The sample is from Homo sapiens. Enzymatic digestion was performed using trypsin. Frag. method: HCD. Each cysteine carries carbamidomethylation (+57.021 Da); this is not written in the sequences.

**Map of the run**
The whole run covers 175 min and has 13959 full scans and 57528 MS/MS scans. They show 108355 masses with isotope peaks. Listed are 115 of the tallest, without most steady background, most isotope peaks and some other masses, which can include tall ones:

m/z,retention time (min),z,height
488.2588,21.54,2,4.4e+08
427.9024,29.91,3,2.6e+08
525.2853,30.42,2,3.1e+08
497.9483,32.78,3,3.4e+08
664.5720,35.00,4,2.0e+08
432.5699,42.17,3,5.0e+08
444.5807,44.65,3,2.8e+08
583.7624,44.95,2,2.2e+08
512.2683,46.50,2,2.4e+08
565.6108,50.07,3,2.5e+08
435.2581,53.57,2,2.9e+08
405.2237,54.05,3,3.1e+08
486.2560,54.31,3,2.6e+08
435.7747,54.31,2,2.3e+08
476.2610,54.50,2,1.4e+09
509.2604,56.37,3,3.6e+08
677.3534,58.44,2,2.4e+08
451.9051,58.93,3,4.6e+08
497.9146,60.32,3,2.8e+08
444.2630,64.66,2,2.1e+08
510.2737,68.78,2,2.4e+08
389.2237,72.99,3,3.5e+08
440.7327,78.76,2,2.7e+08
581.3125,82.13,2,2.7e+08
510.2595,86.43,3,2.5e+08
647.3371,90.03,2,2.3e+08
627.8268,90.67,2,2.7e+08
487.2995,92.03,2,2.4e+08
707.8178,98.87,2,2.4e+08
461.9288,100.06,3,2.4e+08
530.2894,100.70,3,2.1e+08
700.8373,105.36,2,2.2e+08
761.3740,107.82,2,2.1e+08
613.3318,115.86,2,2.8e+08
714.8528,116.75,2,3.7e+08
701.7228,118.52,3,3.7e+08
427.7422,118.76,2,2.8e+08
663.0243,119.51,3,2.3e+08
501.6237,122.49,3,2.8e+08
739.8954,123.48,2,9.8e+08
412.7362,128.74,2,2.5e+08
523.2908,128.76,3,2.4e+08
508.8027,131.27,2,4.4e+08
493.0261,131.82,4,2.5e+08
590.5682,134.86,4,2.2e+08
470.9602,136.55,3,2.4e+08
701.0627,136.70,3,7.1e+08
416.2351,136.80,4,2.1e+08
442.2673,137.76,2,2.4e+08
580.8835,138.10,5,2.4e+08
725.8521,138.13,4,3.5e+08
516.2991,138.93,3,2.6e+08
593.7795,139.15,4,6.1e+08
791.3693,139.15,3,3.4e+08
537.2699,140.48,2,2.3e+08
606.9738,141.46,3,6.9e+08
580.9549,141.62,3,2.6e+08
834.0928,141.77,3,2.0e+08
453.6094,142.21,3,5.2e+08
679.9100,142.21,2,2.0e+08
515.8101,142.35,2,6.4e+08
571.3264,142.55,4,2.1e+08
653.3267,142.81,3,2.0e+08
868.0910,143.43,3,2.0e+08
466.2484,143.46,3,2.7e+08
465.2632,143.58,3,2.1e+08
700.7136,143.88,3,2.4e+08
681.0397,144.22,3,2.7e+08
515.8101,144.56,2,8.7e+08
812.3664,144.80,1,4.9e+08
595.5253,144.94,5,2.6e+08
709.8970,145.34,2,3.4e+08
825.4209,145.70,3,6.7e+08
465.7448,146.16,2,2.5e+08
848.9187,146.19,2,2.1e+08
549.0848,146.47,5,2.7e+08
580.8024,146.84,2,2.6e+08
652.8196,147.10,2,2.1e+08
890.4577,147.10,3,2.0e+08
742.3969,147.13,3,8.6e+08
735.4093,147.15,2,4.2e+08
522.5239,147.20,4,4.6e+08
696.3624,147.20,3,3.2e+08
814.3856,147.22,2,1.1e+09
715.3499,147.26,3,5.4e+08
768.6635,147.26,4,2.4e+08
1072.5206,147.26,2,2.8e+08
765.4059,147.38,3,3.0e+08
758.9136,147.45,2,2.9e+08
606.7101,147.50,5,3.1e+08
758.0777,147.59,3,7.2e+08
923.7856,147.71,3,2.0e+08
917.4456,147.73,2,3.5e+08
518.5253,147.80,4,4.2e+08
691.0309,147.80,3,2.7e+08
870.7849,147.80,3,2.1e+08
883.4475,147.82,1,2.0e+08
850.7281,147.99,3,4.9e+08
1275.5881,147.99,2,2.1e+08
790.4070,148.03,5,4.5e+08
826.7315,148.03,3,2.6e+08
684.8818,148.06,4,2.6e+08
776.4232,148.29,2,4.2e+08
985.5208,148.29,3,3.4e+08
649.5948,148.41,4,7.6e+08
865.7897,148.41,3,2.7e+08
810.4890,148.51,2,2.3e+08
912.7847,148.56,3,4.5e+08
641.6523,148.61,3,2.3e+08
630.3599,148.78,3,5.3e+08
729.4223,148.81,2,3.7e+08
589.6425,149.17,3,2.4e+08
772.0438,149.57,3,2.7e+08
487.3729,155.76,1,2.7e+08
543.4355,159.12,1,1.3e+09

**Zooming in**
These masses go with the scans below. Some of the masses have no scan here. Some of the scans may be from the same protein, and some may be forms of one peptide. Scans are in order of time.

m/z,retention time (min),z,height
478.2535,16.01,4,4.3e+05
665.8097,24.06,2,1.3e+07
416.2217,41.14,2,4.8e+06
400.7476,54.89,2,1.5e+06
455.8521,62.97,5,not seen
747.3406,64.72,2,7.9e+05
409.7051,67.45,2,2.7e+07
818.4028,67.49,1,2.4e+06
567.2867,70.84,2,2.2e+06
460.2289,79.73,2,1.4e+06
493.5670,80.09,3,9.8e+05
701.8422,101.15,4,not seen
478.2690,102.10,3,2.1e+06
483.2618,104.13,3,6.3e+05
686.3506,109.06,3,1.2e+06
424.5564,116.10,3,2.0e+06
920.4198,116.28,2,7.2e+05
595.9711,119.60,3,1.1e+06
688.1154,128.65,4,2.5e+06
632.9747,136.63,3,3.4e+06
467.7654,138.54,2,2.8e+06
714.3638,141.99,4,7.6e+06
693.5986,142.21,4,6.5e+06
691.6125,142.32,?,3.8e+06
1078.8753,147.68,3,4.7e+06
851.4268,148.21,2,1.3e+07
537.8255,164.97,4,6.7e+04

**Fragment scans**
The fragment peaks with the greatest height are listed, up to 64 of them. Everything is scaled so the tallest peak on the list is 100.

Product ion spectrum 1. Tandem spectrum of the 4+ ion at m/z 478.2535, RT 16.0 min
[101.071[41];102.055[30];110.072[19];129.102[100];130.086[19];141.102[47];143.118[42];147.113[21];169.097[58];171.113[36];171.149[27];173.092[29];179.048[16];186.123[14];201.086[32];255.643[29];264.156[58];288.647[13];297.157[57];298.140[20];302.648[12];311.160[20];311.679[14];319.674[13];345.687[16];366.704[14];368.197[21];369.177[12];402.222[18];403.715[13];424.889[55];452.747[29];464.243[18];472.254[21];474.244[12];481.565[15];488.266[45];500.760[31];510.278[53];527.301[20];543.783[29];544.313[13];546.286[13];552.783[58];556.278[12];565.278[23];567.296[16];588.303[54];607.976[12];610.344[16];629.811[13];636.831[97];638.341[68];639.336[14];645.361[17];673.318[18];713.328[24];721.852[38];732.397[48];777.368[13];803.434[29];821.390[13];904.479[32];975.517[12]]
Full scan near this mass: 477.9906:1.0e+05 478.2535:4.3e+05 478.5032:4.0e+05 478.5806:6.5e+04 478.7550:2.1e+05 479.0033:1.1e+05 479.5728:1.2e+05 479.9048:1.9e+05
Matched peaks:
y1-H2O 129.102
y13++ 636.831
b6 638.341
y5-NH3++ 264.156
y11++ 552.783
b2 169.097
int QPA 297.157
y13+++ 424.889
y12++ 588.303
b5 510.278
y7 732.397
a2 141.102
y10++ 488.266
imm Q 101.071
y9 904.479
int AE 201.086
imm E 102.055
int AT 173.092
y9++ 452.747
y8 803.434
b5++ 255.643
y11-H2O++ 543.783
y1 147.113
b7++ 368.197
y5-NH3 527.301
int PAE 298.140
b6-NH3++ 311.160
y1-NH3 130.086
y8++ 402.222
y6 645.361
int PRGQQ 567.296
a6 610.344
y7++ 366.704
b6++ 319.674
y5 544.313
b8++ 403.715
int PAEA 369.177
y10 975.517
b17+++ 556.278
ID: APRGQQPAEATASTSRGPK [fairly high]

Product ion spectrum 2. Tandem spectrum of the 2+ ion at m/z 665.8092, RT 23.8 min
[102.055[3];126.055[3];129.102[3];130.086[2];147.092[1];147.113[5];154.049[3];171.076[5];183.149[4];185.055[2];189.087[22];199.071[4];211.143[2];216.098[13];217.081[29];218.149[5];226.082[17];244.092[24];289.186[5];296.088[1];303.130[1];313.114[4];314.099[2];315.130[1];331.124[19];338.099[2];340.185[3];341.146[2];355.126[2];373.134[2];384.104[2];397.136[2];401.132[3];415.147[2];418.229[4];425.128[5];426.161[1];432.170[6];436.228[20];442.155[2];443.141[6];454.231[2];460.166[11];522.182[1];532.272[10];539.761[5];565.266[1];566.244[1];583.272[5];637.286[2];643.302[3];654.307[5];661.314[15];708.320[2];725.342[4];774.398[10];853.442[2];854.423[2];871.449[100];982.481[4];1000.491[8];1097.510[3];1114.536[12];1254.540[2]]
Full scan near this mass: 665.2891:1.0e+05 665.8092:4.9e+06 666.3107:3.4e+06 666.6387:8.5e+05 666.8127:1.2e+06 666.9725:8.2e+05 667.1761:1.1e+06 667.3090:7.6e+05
Matched peaks:
y8 871.449
b2 217.081
int EN 244.092
a2 189.087
y8++ 436.228
b3 331.124
int EN-H2O 226.082
y6 661.314
int EN-CO 216.098
y10 1114.536
b4 460.166
y5 532.272
y7 774.398
y9 1000.491
b4-NH3 443.141
a4 432.170
y1 147.113
int PIENE 583.272
int PIENEA 654.307
y2 218.149
y3 289.186
int PI-CO 183.149
b2-H2O 199.071
y9-H2O 982.481
y4 418.229
b3-H2O 313.114
y10-NH3 1097.510
y1-H2O 129.102
int EPI 340.185
imm E 102.055
y6-H2O 643.302
int PI 211.143
int NEP 341.146
b4-H2O 442.155
y8-H2O 853.442
y8-NH3 854.423
y1-NH3 130.086
int NEPI 454.231
int ENE 373.134
int ENE-H2O 355.126
b3-NH3 314.099
int NEA 315.130
a3 303.130
ID: SENEPIENEAAK [high]

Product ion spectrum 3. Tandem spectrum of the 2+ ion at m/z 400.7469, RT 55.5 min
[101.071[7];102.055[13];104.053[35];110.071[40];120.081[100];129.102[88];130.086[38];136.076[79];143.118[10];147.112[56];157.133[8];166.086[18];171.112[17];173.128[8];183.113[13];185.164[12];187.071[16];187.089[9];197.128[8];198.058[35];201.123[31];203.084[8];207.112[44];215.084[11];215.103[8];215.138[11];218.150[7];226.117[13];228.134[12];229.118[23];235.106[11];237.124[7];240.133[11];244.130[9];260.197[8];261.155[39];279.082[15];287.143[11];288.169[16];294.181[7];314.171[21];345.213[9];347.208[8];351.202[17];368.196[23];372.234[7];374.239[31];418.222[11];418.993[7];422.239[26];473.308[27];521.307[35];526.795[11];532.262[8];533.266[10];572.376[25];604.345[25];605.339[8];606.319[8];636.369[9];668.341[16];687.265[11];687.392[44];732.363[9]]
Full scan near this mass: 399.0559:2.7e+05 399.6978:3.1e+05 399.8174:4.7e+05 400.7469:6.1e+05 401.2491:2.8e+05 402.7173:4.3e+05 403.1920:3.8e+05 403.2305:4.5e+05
Matched peaks:
y1-H2O 129.102
y1 147.112
y2 261.155
y1-NH3 130.086
a2 201.123
y3 374.239
y4 473.308
y5 572.376
b2 229.118
int DVV 314.171
y2-NH3 244.130
b6-H2O 636.369
ID: IDVVINK [high]

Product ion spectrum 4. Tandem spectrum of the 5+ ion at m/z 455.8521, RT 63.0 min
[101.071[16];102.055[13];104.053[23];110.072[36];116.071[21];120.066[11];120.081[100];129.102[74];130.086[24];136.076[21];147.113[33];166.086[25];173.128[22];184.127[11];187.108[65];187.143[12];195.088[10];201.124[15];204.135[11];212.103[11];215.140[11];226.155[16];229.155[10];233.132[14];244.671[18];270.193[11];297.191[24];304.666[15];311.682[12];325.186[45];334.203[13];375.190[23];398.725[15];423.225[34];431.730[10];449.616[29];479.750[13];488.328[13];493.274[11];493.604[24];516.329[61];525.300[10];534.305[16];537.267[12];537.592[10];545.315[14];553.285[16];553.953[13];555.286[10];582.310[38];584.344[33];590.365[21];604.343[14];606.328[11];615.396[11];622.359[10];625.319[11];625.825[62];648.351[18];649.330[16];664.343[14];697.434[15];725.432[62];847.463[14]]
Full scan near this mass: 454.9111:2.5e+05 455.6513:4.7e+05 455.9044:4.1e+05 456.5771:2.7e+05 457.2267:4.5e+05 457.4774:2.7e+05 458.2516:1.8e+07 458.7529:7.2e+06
Matched peaks: no ion series assigned
ID: no peptide assigned

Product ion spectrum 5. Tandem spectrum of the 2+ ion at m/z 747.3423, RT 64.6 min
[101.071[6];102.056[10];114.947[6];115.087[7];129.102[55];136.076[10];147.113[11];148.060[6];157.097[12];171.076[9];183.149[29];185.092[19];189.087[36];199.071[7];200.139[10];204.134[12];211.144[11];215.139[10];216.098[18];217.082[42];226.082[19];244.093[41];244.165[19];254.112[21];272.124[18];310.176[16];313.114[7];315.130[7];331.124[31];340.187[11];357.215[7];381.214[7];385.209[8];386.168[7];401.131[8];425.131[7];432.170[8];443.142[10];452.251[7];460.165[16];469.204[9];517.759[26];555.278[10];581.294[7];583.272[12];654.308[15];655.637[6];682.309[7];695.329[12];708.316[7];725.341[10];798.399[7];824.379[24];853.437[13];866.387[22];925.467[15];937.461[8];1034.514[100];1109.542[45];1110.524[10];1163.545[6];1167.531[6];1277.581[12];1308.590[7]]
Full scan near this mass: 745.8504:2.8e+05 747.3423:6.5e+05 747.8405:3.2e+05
Against scan 2, the neutral mass is about 163.07 Da heavier. The peaks in common include that scan's b2, b3 and b4. Shifted by that mass: that scan's y1 to 310.176 (y2 here), y2 to 381.214 (y3 here), y3 to 452.251 (y4 here), y4 to 581.294 (y5 here), y5 to 695.329 (y6 here).
Matched peaks:
y9 1034.514
b2 217.082
a2 189.087
b3 331.124
y9++ 517.759
y7 824.379
int EAA-H2O 254.112
int EAA 272.124
y2 310.176
b4 460.165
int PIENEA 654.308
y6 695.329
y11 1277.581
int PIENE 583.272
int EPI 340.187
imm Y 136.076
imm E 102.056
b4-NH3 443.142
a4 432.170
y8 937.461
int NEA 315.130
y5 581.294
b3-H2O 313.114
y3 381.214
int NEAA 386.168
b2-H2O 199.071
y4 452.251
y10 1163.545
ID: SENEPIENEAAKY [high]

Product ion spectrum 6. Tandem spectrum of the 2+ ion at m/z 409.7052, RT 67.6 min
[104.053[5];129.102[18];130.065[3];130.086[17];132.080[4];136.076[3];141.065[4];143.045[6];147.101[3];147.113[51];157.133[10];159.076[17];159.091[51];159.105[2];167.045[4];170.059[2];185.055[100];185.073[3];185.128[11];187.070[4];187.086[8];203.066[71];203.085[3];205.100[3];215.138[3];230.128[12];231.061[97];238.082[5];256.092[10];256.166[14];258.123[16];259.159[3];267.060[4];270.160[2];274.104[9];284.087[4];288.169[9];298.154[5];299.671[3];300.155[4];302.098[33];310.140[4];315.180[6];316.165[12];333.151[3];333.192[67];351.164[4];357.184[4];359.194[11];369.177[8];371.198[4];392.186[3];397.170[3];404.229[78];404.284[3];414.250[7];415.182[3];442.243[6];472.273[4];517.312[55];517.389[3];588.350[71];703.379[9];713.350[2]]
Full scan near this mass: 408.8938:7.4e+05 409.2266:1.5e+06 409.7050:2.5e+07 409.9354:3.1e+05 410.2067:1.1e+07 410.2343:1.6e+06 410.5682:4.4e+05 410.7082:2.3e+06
Matched peaks:
b2 231.061
y3 404.229
a2 203.066
y5 588.350
y2 333.192
y4 517.312
y1 147.113
imm W 159.091
b3 302.098
y1-H2O 129.102
y1-NH3 130.086
int DA-CO 159.076
int AW 258.123
int ALA 256.166
int AW-CO 230.128
y2-NH3 316.165
int AL 185.128
int AL-CO 157.133
y6 703.379
a3 274.104
y2-H2O 315.180
int ALAW 442.243
b3-H2O 284.087
int DA 187.070
int DAL 300.155
b4 415.182
b4-H2O 397.170
y4++ 259.159
ID: DDALAWK [high]

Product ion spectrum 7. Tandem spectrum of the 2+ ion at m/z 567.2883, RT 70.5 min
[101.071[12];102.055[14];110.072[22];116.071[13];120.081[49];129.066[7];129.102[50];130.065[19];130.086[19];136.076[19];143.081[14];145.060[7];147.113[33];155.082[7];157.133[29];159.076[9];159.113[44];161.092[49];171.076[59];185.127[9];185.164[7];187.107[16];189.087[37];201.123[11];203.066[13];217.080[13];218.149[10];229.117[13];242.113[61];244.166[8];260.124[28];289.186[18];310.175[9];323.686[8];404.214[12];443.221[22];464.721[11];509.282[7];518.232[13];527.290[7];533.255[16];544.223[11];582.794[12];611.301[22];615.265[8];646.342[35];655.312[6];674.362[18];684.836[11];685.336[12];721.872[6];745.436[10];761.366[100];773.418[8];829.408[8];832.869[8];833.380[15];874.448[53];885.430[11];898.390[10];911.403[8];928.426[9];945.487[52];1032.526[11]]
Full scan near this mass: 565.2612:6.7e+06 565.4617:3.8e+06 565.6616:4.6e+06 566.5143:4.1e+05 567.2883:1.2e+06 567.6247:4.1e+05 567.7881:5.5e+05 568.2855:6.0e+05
Matched peaks:
y7 761.366
b3-H2O 242.113
b2-H2O 171.076
y8 874.448
y9 945.487
y1-H2O 129.102
a2 161.092
b2 189.087
y6 646.342
y1 147.113
int AI-CO 157.133
b3 260.124
y1-NH3 130.086
y3 289.186
y5 533.255
imm E 102.055
int AA 143.081
int ID 229.117
y4 404.214
y10 1032.526
y2-NH3 201.123
y2 218.149
int AI 185.127
int SA 159.076
ID: TSAIDLEDAAK [high]

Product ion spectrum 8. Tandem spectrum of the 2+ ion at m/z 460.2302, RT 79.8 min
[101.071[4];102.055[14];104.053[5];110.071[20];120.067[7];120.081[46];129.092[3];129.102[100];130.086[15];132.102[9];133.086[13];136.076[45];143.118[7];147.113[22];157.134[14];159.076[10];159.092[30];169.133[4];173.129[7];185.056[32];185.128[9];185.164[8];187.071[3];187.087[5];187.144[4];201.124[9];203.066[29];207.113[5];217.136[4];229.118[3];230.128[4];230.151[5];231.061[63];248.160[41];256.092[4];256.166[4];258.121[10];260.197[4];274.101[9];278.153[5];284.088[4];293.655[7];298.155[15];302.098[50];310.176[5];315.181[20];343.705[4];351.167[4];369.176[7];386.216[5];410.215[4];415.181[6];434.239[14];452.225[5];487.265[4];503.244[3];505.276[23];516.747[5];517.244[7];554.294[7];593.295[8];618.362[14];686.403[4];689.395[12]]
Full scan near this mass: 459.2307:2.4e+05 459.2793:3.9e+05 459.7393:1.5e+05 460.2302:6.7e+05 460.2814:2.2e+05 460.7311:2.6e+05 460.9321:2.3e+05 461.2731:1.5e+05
Relative to scan 6, this peptide measures about 101.05 Da heavier. Shared peaks include that scan's b2, b3 and b4. Moved by the same mass: scan 6's y1 to 248.160 (y2 here), y2 to 434.239 (y3 here), y3 to 505.276 (y4 here), y4 to 618.362 (y5 here), y5 to 689.395 (y6 here).
Matched peaks:
b2 231.061
b3 302.098
y2 248.160
imm W 159.092
a2 203.066
y4 505.276
y1-H2O 102.055
y5 618.362
y3 434.239
y6 689.395
a3 274.101
y1 120.067
b4 415.181
y2-H2O 230.151
int AWK 386.216
b3-H2O 284.088
y4-H2O 487.265
int ALA 256.166
ID: DDALAWKT [high]

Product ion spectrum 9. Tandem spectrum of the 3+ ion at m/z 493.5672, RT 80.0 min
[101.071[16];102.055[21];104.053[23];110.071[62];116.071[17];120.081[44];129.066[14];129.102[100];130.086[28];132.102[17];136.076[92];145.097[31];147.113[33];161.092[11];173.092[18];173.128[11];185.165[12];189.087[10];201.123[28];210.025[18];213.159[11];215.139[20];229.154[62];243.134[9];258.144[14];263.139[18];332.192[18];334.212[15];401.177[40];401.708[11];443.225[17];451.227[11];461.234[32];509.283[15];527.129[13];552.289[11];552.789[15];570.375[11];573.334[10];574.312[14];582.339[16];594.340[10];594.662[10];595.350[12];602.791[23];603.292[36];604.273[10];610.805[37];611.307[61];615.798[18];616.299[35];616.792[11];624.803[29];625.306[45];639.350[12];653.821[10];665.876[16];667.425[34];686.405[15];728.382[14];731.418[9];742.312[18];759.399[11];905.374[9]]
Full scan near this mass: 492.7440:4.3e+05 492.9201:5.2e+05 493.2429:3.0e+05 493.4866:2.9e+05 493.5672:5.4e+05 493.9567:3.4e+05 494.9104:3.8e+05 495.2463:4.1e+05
Matched peaks:
y1-H2O 129.102
imm Y 136.076
imm H 110.071
y10++ 625.306
imm F 120.081
y10-H2O++ 616.299
y1 147.113
y4 461.234
y1-NH3 130.086
imm E 102.055
y3 332.192
b6 742.312
y4-H2O 443.225
imm Q 101.071
y2-NH3 258.144
y5 574.312
y10-NH3++ 616.792
b7 905.374
ID: DNVHFEYIEGQK [high]

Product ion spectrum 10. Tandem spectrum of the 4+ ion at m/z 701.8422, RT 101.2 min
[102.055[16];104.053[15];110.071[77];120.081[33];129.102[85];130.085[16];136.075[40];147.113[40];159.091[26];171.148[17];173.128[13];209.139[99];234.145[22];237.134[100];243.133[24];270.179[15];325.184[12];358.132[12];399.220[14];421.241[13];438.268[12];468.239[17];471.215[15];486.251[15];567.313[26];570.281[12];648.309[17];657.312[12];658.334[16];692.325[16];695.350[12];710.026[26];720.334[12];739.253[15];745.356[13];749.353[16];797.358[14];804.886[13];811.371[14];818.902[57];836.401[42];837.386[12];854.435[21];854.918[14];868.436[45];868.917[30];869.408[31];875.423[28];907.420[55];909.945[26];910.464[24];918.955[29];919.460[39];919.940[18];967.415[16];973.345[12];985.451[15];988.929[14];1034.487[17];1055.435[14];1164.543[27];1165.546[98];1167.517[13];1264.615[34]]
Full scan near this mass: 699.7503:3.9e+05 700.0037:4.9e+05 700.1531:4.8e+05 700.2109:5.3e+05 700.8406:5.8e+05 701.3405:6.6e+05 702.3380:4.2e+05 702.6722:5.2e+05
Matched peaks:
y1-H2O 129.102
b15++ 818.902
b16++ 868.436
y8 836.401
y1 147.113
imm Y 136.075
b17++ M+1 919.460
imm F 120.081
b17++ 918.955
b17-H2O++ 909.945
b17-NH3++ 910.464
b5-NH3 468.239
y6 648.309
a2 171.148
y7 749.353
imm E 102.055
y1-NH3 130.085
imm M 104.053
b14++ 745.356
ID: VVTNARSPGARCYGFVTMSTAEEATK isolated at M+1 [fairly high]

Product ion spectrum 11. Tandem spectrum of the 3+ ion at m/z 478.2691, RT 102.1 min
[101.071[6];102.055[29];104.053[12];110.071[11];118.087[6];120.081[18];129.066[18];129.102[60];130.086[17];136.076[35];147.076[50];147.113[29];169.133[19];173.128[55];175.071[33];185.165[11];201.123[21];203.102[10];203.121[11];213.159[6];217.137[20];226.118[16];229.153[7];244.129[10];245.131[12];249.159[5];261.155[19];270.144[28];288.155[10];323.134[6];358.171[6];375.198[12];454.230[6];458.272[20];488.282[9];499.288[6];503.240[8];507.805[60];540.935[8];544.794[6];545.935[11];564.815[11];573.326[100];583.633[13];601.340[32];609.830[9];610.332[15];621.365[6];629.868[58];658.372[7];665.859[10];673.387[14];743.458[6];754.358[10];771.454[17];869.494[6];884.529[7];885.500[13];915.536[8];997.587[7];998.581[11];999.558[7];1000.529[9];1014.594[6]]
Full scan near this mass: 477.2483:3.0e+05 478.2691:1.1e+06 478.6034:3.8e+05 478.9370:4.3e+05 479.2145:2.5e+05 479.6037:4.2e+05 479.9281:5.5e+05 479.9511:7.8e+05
Matched peaks:
y10++ 573.326
y9++ 507.805
y1-H2O 129.102
y11++ 629.868
int SL-CO 173.128
a2 147.076
b2 175.071
y1 147.113
b3-H2O 270.144
int SL 201.123
y8++ 458.272
int LM-CO 217.137
y2 261.155
y1-NH3 130.086
y12++ 673.387
y3 375.198
int LM 245.131
imm M 104.053
y10-NH3++ 564.815
y2-NH3 244.129
b3 288.155
y4 488.282
y8 915.536
y9-NH3++ 499.288
y3-NH3 358.171
ID: SSLMVARSILNNK [high]

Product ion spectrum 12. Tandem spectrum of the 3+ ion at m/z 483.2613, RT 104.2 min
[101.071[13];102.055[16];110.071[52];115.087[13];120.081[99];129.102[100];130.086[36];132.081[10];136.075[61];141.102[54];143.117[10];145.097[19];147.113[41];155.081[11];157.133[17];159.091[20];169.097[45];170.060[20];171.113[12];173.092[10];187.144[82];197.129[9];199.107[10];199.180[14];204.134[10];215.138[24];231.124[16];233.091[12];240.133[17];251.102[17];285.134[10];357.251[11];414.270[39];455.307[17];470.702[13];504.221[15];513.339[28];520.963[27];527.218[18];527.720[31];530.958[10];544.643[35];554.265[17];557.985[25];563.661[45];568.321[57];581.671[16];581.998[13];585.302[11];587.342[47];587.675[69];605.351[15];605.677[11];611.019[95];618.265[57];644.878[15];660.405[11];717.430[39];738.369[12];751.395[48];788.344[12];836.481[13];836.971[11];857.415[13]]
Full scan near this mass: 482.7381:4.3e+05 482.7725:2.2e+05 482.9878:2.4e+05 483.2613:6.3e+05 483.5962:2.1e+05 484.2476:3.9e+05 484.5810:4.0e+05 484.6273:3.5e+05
Matched peaks:
y1-H2O 129.102
imm F 120.081
b5 618.265
y1 147.113
y4 414.270
y7 717.430
y1-NH3 130.086
y5 513.339
b5-CH4SO 554.265
imm E 102.055
b4 504.221
y3 357.251
y6 660.405
ID: RM[+15.9949]AENLGFVGPLK [high]

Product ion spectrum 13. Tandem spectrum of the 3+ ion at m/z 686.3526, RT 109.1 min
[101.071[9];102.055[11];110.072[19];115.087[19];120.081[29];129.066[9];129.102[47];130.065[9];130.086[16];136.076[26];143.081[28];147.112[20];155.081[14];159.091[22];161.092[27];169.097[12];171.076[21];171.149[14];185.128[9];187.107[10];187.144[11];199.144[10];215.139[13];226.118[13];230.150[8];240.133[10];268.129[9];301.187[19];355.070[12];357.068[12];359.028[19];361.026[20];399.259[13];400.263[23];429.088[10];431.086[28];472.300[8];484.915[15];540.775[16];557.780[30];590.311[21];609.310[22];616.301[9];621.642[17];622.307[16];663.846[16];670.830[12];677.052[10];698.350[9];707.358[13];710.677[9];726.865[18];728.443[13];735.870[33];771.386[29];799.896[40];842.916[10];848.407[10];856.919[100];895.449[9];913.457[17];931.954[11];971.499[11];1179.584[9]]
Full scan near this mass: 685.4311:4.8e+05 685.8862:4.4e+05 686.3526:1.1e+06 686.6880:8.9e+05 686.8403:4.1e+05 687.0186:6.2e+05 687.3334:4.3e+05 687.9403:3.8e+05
Matched peaks:
b18++ 856.919
b17++ 799.896
b15++ 735.870
imm F 120.081
b16++ 771.386
y2-H2O 143.081
y2 161.092
b12++ 590.311
imm H 110.072
b15-H2O++ 726.865
b19++ 913.457
b13++ 663.846
b11++ 540.775
b14++ 707.358
imm E 102.055
b18-NH3++ 848.407
b14-H2O++ 698.350
imm Q 101.071
b8 895.449
b2 230.150
ID: TKEQASHLGGAVFSGAGNIAAA [high]

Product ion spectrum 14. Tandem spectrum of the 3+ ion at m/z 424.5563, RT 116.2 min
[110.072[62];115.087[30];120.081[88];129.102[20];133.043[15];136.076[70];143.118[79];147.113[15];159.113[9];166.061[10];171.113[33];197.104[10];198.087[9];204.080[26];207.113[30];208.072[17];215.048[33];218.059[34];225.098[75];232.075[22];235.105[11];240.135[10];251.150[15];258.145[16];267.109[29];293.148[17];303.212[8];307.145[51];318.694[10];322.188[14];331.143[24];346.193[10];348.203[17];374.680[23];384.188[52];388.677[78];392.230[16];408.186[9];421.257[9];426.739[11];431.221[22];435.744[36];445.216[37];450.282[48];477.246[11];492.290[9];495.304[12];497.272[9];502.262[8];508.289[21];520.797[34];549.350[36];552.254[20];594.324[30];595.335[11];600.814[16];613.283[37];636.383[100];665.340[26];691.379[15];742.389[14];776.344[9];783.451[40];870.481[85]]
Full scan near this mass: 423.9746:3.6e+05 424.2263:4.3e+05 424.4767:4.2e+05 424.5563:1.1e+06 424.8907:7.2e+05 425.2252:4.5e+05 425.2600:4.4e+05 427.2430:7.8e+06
Matched peaks:
y5 636.383
imm F 120.081
y7 870.481
y3 450.282
y6 783.451
y4 549.350
y7++ 435.744
y9++ 520.797
a2 204.080
int CGL 331.143
b2 232.075
y1-H2O 129.102
y6++ 392.230
y10++ 600.814
int GLS 258.145
y1 147.113
imm C(cam) 133.043
y7-H2O++ 426.739
y5++ 318.694
int GLS-H2O 240.135
y8++ 492.290
y2 303.212
ID: ACGLSFSVFRK [high]

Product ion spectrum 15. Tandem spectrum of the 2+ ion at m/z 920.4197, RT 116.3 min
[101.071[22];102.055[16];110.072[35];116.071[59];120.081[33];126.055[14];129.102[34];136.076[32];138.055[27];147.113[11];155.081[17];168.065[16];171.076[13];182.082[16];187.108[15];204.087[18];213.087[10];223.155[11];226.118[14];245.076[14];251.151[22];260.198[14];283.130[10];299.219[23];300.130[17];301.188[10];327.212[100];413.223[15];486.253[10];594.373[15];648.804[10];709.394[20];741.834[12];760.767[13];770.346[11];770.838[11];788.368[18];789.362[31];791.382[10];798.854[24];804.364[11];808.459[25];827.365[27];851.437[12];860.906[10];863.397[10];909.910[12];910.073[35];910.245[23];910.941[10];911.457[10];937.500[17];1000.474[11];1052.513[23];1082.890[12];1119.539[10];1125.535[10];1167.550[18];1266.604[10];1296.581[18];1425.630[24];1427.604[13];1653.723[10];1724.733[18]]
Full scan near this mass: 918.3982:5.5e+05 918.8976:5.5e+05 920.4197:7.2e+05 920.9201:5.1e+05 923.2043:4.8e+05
Matched peaks:
b3 327.212
y1 116.071
b17++ 827.365
b8 808.459
b13 1425.630
b16++ 798.854
b10 1052.513
a3 299.219
b7 709.394
b11 1167.550
b12 1296.581
b18 1724.733
b9 937.500
imm E 102.055
y2 187.108
b6 594.373
y3-H2O 226.118
b14++ 741.834
b15++ 770.346
b17 1653.723
b12++ 648.804
ID: RGIPGLDVEDDEEGGGGAP [high]

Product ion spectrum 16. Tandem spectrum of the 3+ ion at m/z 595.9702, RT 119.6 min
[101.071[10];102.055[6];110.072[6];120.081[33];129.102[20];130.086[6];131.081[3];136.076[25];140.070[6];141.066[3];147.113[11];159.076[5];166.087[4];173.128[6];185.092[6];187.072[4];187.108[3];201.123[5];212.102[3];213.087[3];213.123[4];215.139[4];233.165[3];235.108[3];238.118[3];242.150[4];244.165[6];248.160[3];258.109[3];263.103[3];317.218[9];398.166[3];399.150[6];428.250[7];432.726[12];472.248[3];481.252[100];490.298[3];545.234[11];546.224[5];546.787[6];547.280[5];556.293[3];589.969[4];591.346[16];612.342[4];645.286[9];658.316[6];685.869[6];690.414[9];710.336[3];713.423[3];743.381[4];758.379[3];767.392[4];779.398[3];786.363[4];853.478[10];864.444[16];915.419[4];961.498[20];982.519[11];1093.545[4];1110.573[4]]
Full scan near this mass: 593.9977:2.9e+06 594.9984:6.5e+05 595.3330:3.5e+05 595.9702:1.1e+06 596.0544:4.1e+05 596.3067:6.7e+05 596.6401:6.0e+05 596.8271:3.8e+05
Matched peaks:
imm F 120.081
imm Y 136.076
y1-H2O 129.102
y5 591.346
y8 982.519
b5-H2O 545.234
y1 147.113
a1 101.071
y7 853.478
y6 690.414
int VT-CO 173.128
b4-NH3 399.150
imm E 102.055
y1-NH3 130.086
y11++ 685.869
y9-H2O++ 546.787
b6-H2O 658.316
y9-NH3++ 547.280
int VT 201.123
b5-NH3 546.224
int AD-CO 159.076
y12++ 743.381
y9 1110.573
int AD 187.072
y9-NH3 1093.545
precursor-H2O+++ 589.969
int LQ 242.150
b8-H2O 915.419
b2-NH3 213.087
int QE 258.109
b4-H2O 398.166
y4 490.298
int DF 263.103
int DF-CO 235.108
y2 248.160
b2-H2O 212.102
ID: QTADFLQEYVTNKTK [high]

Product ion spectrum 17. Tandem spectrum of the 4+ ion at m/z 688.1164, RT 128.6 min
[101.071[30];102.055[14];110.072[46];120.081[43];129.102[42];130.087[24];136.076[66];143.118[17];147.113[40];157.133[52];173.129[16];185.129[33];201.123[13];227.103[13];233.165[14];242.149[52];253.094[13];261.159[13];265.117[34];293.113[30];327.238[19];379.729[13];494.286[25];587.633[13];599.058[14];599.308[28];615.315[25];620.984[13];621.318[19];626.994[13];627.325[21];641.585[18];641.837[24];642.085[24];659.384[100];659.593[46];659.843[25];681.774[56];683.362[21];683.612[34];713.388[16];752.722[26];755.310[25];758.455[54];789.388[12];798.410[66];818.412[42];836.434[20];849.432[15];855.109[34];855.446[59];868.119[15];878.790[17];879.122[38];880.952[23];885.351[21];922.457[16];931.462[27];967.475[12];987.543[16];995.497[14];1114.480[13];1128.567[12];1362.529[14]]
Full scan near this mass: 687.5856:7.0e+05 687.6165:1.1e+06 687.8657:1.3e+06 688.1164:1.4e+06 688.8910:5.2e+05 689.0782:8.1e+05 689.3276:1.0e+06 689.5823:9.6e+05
Matched peaks:
y6 659.384
imm Y 136.076
y21+++ 798.410
y23+++ M+1 855.446
y7 758.455
b3 242.149
a2 157.133
imm H 110.072
y1-H2O 129.102
y1 147.113
y24+++ M+1 879.122
y23+++ 855.109
precursor-NH3++++ M+1 683.612
b2 185.129
imm Q 101.071
b17++ 931.462
y20+++ 752.722
y16+++ 615.315
y9++ 494.286
y1-NH3 130.087
y23++++ M+2 642.085
y23++++ M+1 641.837
b16++ 880.952
precursor-NH3++++ 683.362
y22++++ 627.325
b17+++ 621.318
y23++++ 641.585
y24+++ 878.790
y9 987.543
y16++ 922.457
b13++ 713.388
b18++ 995.497
imm E 102.055
y7++ 379.729
b16+++ 587.633
int HD 253.094
y20++ 1128.567
ID: LAGLHDAILRMPHGYDTQVGERGLK isolated at M+2 [high]

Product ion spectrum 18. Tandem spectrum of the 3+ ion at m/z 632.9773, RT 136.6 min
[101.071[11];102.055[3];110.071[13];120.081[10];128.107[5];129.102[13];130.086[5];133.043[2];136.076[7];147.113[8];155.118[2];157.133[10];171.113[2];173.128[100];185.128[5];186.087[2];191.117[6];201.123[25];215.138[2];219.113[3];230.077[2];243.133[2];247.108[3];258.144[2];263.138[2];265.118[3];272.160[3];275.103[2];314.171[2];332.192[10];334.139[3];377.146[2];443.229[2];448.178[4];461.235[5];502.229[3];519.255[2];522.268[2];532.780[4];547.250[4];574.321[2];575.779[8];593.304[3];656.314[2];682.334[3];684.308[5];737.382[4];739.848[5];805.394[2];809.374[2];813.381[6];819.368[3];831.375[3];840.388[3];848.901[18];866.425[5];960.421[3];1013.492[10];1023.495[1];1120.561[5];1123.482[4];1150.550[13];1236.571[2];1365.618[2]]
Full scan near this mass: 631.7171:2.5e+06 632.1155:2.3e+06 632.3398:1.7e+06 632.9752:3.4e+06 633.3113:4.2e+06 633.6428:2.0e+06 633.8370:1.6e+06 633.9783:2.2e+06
Relative to scan 9, this peptide measures about 418.23 Da heavier. Recurring here: that scan's y1, y3, y4 and y5.
Matched peaks:
a2 173.128
b2 201.123
y14++ 848.901
y1-H2O 129.102
y9 1150.550
imm H 110.071
imm Q 101.071
y8 1013.492
imm F 120.081
y3 332.192
y1 147.113
y9++ 575.779
imm Y 136.076
int AF-CO 191.117
y13++ 813.381
y12++ 739.848
y4 461.235
y7 866.425
y1-NH3 130.086
y6 737.382
int AF 219.113
b3 272.160
y14-NH3++ 840.388
imm E 102.055
y11++ 682.334
int AFD 334.139
y5 574.321
int DN 230.077
y2-NH3 258.144
int FDN 377.146
int IE-CO 215.138
int IE 243.133
int GQ 186.087
int VA 171.113
y4-H2O 443.229
ID: TVAFDNVHFEYIEGQK [high]

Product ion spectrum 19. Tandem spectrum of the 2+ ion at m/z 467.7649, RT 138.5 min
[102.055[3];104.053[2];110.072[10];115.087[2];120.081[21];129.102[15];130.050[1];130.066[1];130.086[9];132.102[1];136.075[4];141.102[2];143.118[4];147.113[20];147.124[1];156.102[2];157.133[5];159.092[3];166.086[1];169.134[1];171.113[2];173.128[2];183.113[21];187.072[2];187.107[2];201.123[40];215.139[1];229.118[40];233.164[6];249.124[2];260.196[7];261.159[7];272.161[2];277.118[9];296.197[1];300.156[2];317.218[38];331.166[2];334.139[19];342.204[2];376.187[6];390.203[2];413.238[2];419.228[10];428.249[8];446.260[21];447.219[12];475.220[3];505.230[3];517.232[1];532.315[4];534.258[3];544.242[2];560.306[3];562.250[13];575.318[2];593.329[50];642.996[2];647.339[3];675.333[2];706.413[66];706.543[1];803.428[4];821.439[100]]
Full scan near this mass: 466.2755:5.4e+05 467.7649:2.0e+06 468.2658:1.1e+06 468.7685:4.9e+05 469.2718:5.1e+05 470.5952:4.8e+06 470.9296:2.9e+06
Matched peaks:
y7 821.439
y6 706.413
y5 593.329
b2 229.118
a2 201.123
y3 317.218
imm F 120.081
y4 446.260
y1 147.113
int FEG 334.139
y1-H2O 129.102
y1-NH3 130.086
int FE 277.118
y4-H2O 428.249
y2 260.196
int IF 261.159
int IF-CO 233.164
int DIF 376.187
y7-H2O 803.428
int GI-CO 143.118
a6 647.339
int DIFE 505.230
imm E 102.055
b6 675.333
int FE-CO 249.124
int IFE 390.203
b3 342.204
y5-H2O 575.318
int EG 187.072
int GI 171.113
int EGI 300.156
ID: IDIFEGIK [high]

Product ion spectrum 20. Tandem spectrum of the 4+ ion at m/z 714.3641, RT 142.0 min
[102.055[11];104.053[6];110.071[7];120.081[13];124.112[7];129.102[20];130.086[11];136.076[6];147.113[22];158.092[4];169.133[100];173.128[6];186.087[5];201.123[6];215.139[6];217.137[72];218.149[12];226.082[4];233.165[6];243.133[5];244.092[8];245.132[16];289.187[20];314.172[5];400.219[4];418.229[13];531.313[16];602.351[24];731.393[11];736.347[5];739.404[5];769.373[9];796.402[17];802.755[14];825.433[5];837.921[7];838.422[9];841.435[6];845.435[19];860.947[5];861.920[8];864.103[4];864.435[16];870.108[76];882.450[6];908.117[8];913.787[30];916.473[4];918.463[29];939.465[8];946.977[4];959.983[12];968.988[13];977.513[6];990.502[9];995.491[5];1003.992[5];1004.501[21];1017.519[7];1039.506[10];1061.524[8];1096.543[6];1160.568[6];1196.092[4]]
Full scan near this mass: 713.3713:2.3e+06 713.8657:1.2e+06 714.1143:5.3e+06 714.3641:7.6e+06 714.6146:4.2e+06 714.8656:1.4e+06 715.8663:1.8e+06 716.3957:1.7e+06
Matched peaks:
y24+++ 870.108
a2 217.137
y25+++ 913.787
b16++ 918.463
y6 602.351
y1 147.113
b18++ 1004.501
y3 289.187
y1-H2O 129.102
y8 845.435
b2 245.132
y5 531.313
y22+++ 802.755
imm F 120.081
y4 418.229
b17++ 968.988
y2 218.149
b17-H2O++ 959.983
y7 731.393
y1-NH3 130.086
imm E 102.055
y18++ 990.502
b19++ 1061.524
int NE 244.092
y10 1017.519
int LE-CO 215.139
imm M 104.053
y2-NH3 201.123
int AN 186.087
int EAL 314.172
b18-H2O++ 995.491
b14++ 825.433
int LE 243.133
b15++ 860.947
int AN-CO 158.092
int NE-H2O 226.082
y9 916.473
y4-H2O 400.219
ID: LMSDNGVRVQRFFVADTANEALEAAK isolated at M+2 [high]

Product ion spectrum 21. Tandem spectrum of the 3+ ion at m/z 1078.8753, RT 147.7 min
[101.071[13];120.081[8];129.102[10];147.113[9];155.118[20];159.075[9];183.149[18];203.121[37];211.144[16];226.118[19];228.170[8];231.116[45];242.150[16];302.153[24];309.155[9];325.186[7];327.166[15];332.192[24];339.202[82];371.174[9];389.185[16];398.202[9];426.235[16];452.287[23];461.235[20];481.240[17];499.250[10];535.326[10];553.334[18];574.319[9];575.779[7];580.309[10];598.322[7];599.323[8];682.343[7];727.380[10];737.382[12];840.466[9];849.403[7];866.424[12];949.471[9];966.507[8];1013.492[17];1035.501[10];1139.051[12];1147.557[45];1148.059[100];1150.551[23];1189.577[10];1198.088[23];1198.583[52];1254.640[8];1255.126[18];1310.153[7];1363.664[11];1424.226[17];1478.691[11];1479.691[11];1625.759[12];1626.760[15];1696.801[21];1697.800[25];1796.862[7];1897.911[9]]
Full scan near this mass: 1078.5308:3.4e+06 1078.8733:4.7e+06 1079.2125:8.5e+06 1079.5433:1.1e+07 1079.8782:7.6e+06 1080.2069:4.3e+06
Compared with scan 18, this peptide measures about 1337.69 Da heavier. The peaks in common include scan 18's y3, y4, y5, y6, y7, y8, y9 and y9++.
Matched peaks:
y20++ M+1 1148.059
int PLQ 339.202
y21++ M+1 1198.583
b2 231.116
y20++ 1147.557
a2 203.121
y14 M+1 1697.800
y3 332.192
b3 302.153
int PLQI 452.287
y21++ 1198.088
y9 1150.551
y14 1696.801
y4 461.235
int PQ 226.118
int PL-CO 183.149
int PLQIT 553.334
y8 1013.492
int LQ 242.150
int PL 211.144
int SPLQ 426.235
b4 389.185
y13 M+1 1626.760
int TPQ 327.166
imm Q 101.071
y6 737.382
y13 1625.759
y7 866.424
y20-NH3++ 1139.051
y12 M+1 1479.691
y12 1478.691
y11 1363.664
b7 727.380
y1-H2O 129.102
int PQTAT 499.250
y21-NH3++ 1189.577
int TPQ-H2O 309.155
int AS 159.075
int PQTA 398.202
y5 574.319
y1 147.113
b8 840.466
b4-H2O 371.174
b6 599.323
imm F 120.081
y7-NH3 849.403
int PQTATV 598.322
y9++ 575.779
ID: VMASPLQITPQTATVAFDNVHFEYIEGQK [high]

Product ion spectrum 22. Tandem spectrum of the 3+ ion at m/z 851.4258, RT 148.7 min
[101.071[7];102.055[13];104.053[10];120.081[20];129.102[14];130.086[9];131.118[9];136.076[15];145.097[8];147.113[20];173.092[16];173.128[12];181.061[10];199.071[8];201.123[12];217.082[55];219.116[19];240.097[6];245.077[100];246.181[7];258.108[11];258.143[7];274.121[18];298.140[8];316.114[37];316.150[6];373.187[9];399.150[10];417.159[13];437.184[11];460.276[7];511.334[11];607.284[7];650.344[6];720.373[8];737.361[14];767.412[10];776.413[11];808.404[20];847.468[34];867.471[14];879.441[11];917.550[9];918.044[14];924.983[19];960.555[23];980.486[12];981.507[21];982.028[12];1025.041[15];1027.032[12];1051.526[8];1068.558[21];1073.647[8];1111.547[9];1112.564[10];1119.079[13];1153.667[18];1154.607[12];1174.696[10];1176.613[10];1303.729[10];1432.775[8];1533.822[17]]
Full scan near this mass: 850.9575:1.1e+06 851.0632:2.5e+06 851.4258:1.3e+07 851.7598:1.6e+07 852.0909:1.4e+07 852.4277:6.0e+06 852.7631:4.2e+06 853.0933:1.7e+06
Matched peaks:
b2 245.077
a2 217.082
b3 316.114
y8 847.468
y9 960.555
y20++ 1068.558
y1 147.113
y17++ 924.983
y14 1533.822
int AT 173.092
y19++ 1025.041
y1-H2O 129.102
y16++ 867.471
imm E 102.055
y21++ 1119.079
b4 417.159
int SL 201.123
y22++ 1154.607
y3++ 173.128
y11 1174.696
y14++ 767.412
y12 1303.729
imm M 104.053
b4-H2O 399.150
y1-NH3 130.086
int LGAM 373.187
y13 1432.775
int SLD-H2O 298.140
y10 1073.647
int AT-CO 145.097
y4 460.276
y2 246.181
int SLD 316.150
ID: DEATSSLDSITEETILGAMKDVVK [high]

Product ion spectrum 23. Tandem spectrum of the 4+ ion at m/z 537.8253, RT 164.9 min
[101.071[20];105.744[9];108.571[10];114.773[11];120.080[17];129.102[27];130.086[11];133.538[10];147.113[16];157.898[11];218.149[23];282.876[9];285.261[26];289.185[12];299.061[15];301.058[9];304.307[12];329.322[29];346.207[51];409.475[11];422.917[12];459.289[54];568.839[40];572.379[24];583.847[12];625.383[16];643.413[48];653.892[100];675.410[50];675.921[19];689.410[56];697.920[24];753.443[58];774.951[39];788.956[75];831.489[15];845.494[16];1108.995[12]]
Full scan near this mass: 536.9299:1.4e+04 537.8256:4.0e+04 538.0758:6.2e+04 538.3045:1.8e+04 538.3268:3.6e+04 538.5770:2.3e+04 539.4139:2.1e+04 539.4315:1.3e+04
Matched peaks:
b12++ 653.892
b15++ 788.956
b14++ 753.443
b13++ 689.410
y5 459.289
y4 346.207
y7 643.413
b10++ 568.839
y1-H2O 129.102
y6 572.379
y2 218.149
imm Q 101.071
b11++ 625.383
y1 147.113
b16++ 845.494
y3 289.185
y1-NH3 130.086
ID: MGLPRRLAIQLGAQALLGAAK [high]

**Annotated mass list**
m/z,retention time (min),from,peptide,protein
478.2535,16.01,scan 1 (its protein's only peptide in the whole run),APRGQQPAEATASTSRGPK,PNMA8A (rests on one peptide)
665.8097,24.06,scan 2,SENEPIENEAAK,SUCLG2
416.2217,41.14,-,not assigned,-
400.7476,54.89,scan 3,IDVVINK,KHDRBS3
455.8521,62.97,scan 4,not assigned,-
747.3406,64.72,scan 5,SENEPIENEAAKY,SUCLG2
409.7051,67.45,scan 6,DDALAWK,PLEKHB1
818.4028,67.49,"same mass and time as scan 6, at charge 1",DDALAWK,PLEKHB1
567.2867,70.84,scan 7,TSAIDLEDAAK,SUCLG2
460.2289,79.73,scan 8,DDALAWKT,PLEKHB1
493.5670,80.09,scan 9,DNVHFEYIEGQK,ABCB7
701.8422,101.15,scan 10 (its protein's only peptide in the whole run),VVTNARSPGARCYGFVTMSTAEEATK isolated at M+1,SAFB (rests on one peptide)
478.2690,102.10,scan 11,SSLMVARSILNNK,AKAP8L
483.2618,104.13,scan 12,RM[+15.9949]AENLGFVGPLK,SUCLG2
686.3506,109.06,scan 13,TKEQASHLGGAVFSGAGNIAAA,SNCB
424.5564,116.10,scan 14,ACGLSFSVFRK,RNF34
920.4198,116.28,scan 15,RGIPGLDVEDDEEGGGGAP,AKAP8L
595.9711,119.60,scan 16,QTADFLQEYVTNKTK,AKAP8L
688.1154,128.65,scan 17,LAGLHDAILRMPHGYDTQVGERGLK isolated at M+2,ABCB7
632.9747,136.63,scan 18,TVAFDNVHFEYIEGQK,ABCB7
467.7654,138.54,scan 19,IDIFEGIK,SUCLG2
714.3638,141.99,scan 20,LMSDNGVRVQRFFVADTANEALEAAK isolated at M+2,SUCLG2
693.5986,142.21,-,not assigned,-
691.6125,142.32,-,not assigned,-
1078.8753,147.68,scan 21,VMASPLQITPQTATVAFDNVHFEYIEGQK,ABCB7
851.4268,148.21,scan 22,DEATSSLDSITEETILGAMKDVVK,ABCB7
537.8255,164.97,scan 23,MGLPRRLAIQLGAQALLGAAK,PYCR2

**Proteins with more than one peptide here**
- Scans 2, 5, 7, 12, 19 and 20: 6 peptides of Succinate--CoA ligase [GDP-forming] subunit beta, mitochondrial (SUCLG2, Q96I99). These scans cover residues 48-73, 193-200, 206-218, 280-292 and 413-423 of its 432 residues.
- Scans 6 and 8: 2 peptides of Pleckstrin homology domain-containing family B member 1 (PLEKHB1, Q9UF11). These scans cover residues 114-121 of its 243 residues.
- Scans 9, 17, 18, 21 and 22: 5 peptides of Iron-sulfur clusters transporter ABCB7, mitochondrial (ABCB7, O75027). These scans cover residues 458-486, 584-608 and 633-656 of its 752 residues.
- Scans 11, 15 and 16: 3 peptides of A-kinase anchor protein 8-like (AKAP8L, Q9ULX6). These scans cover residues 427-441, 521-533 and 628-646 of its 646 residues.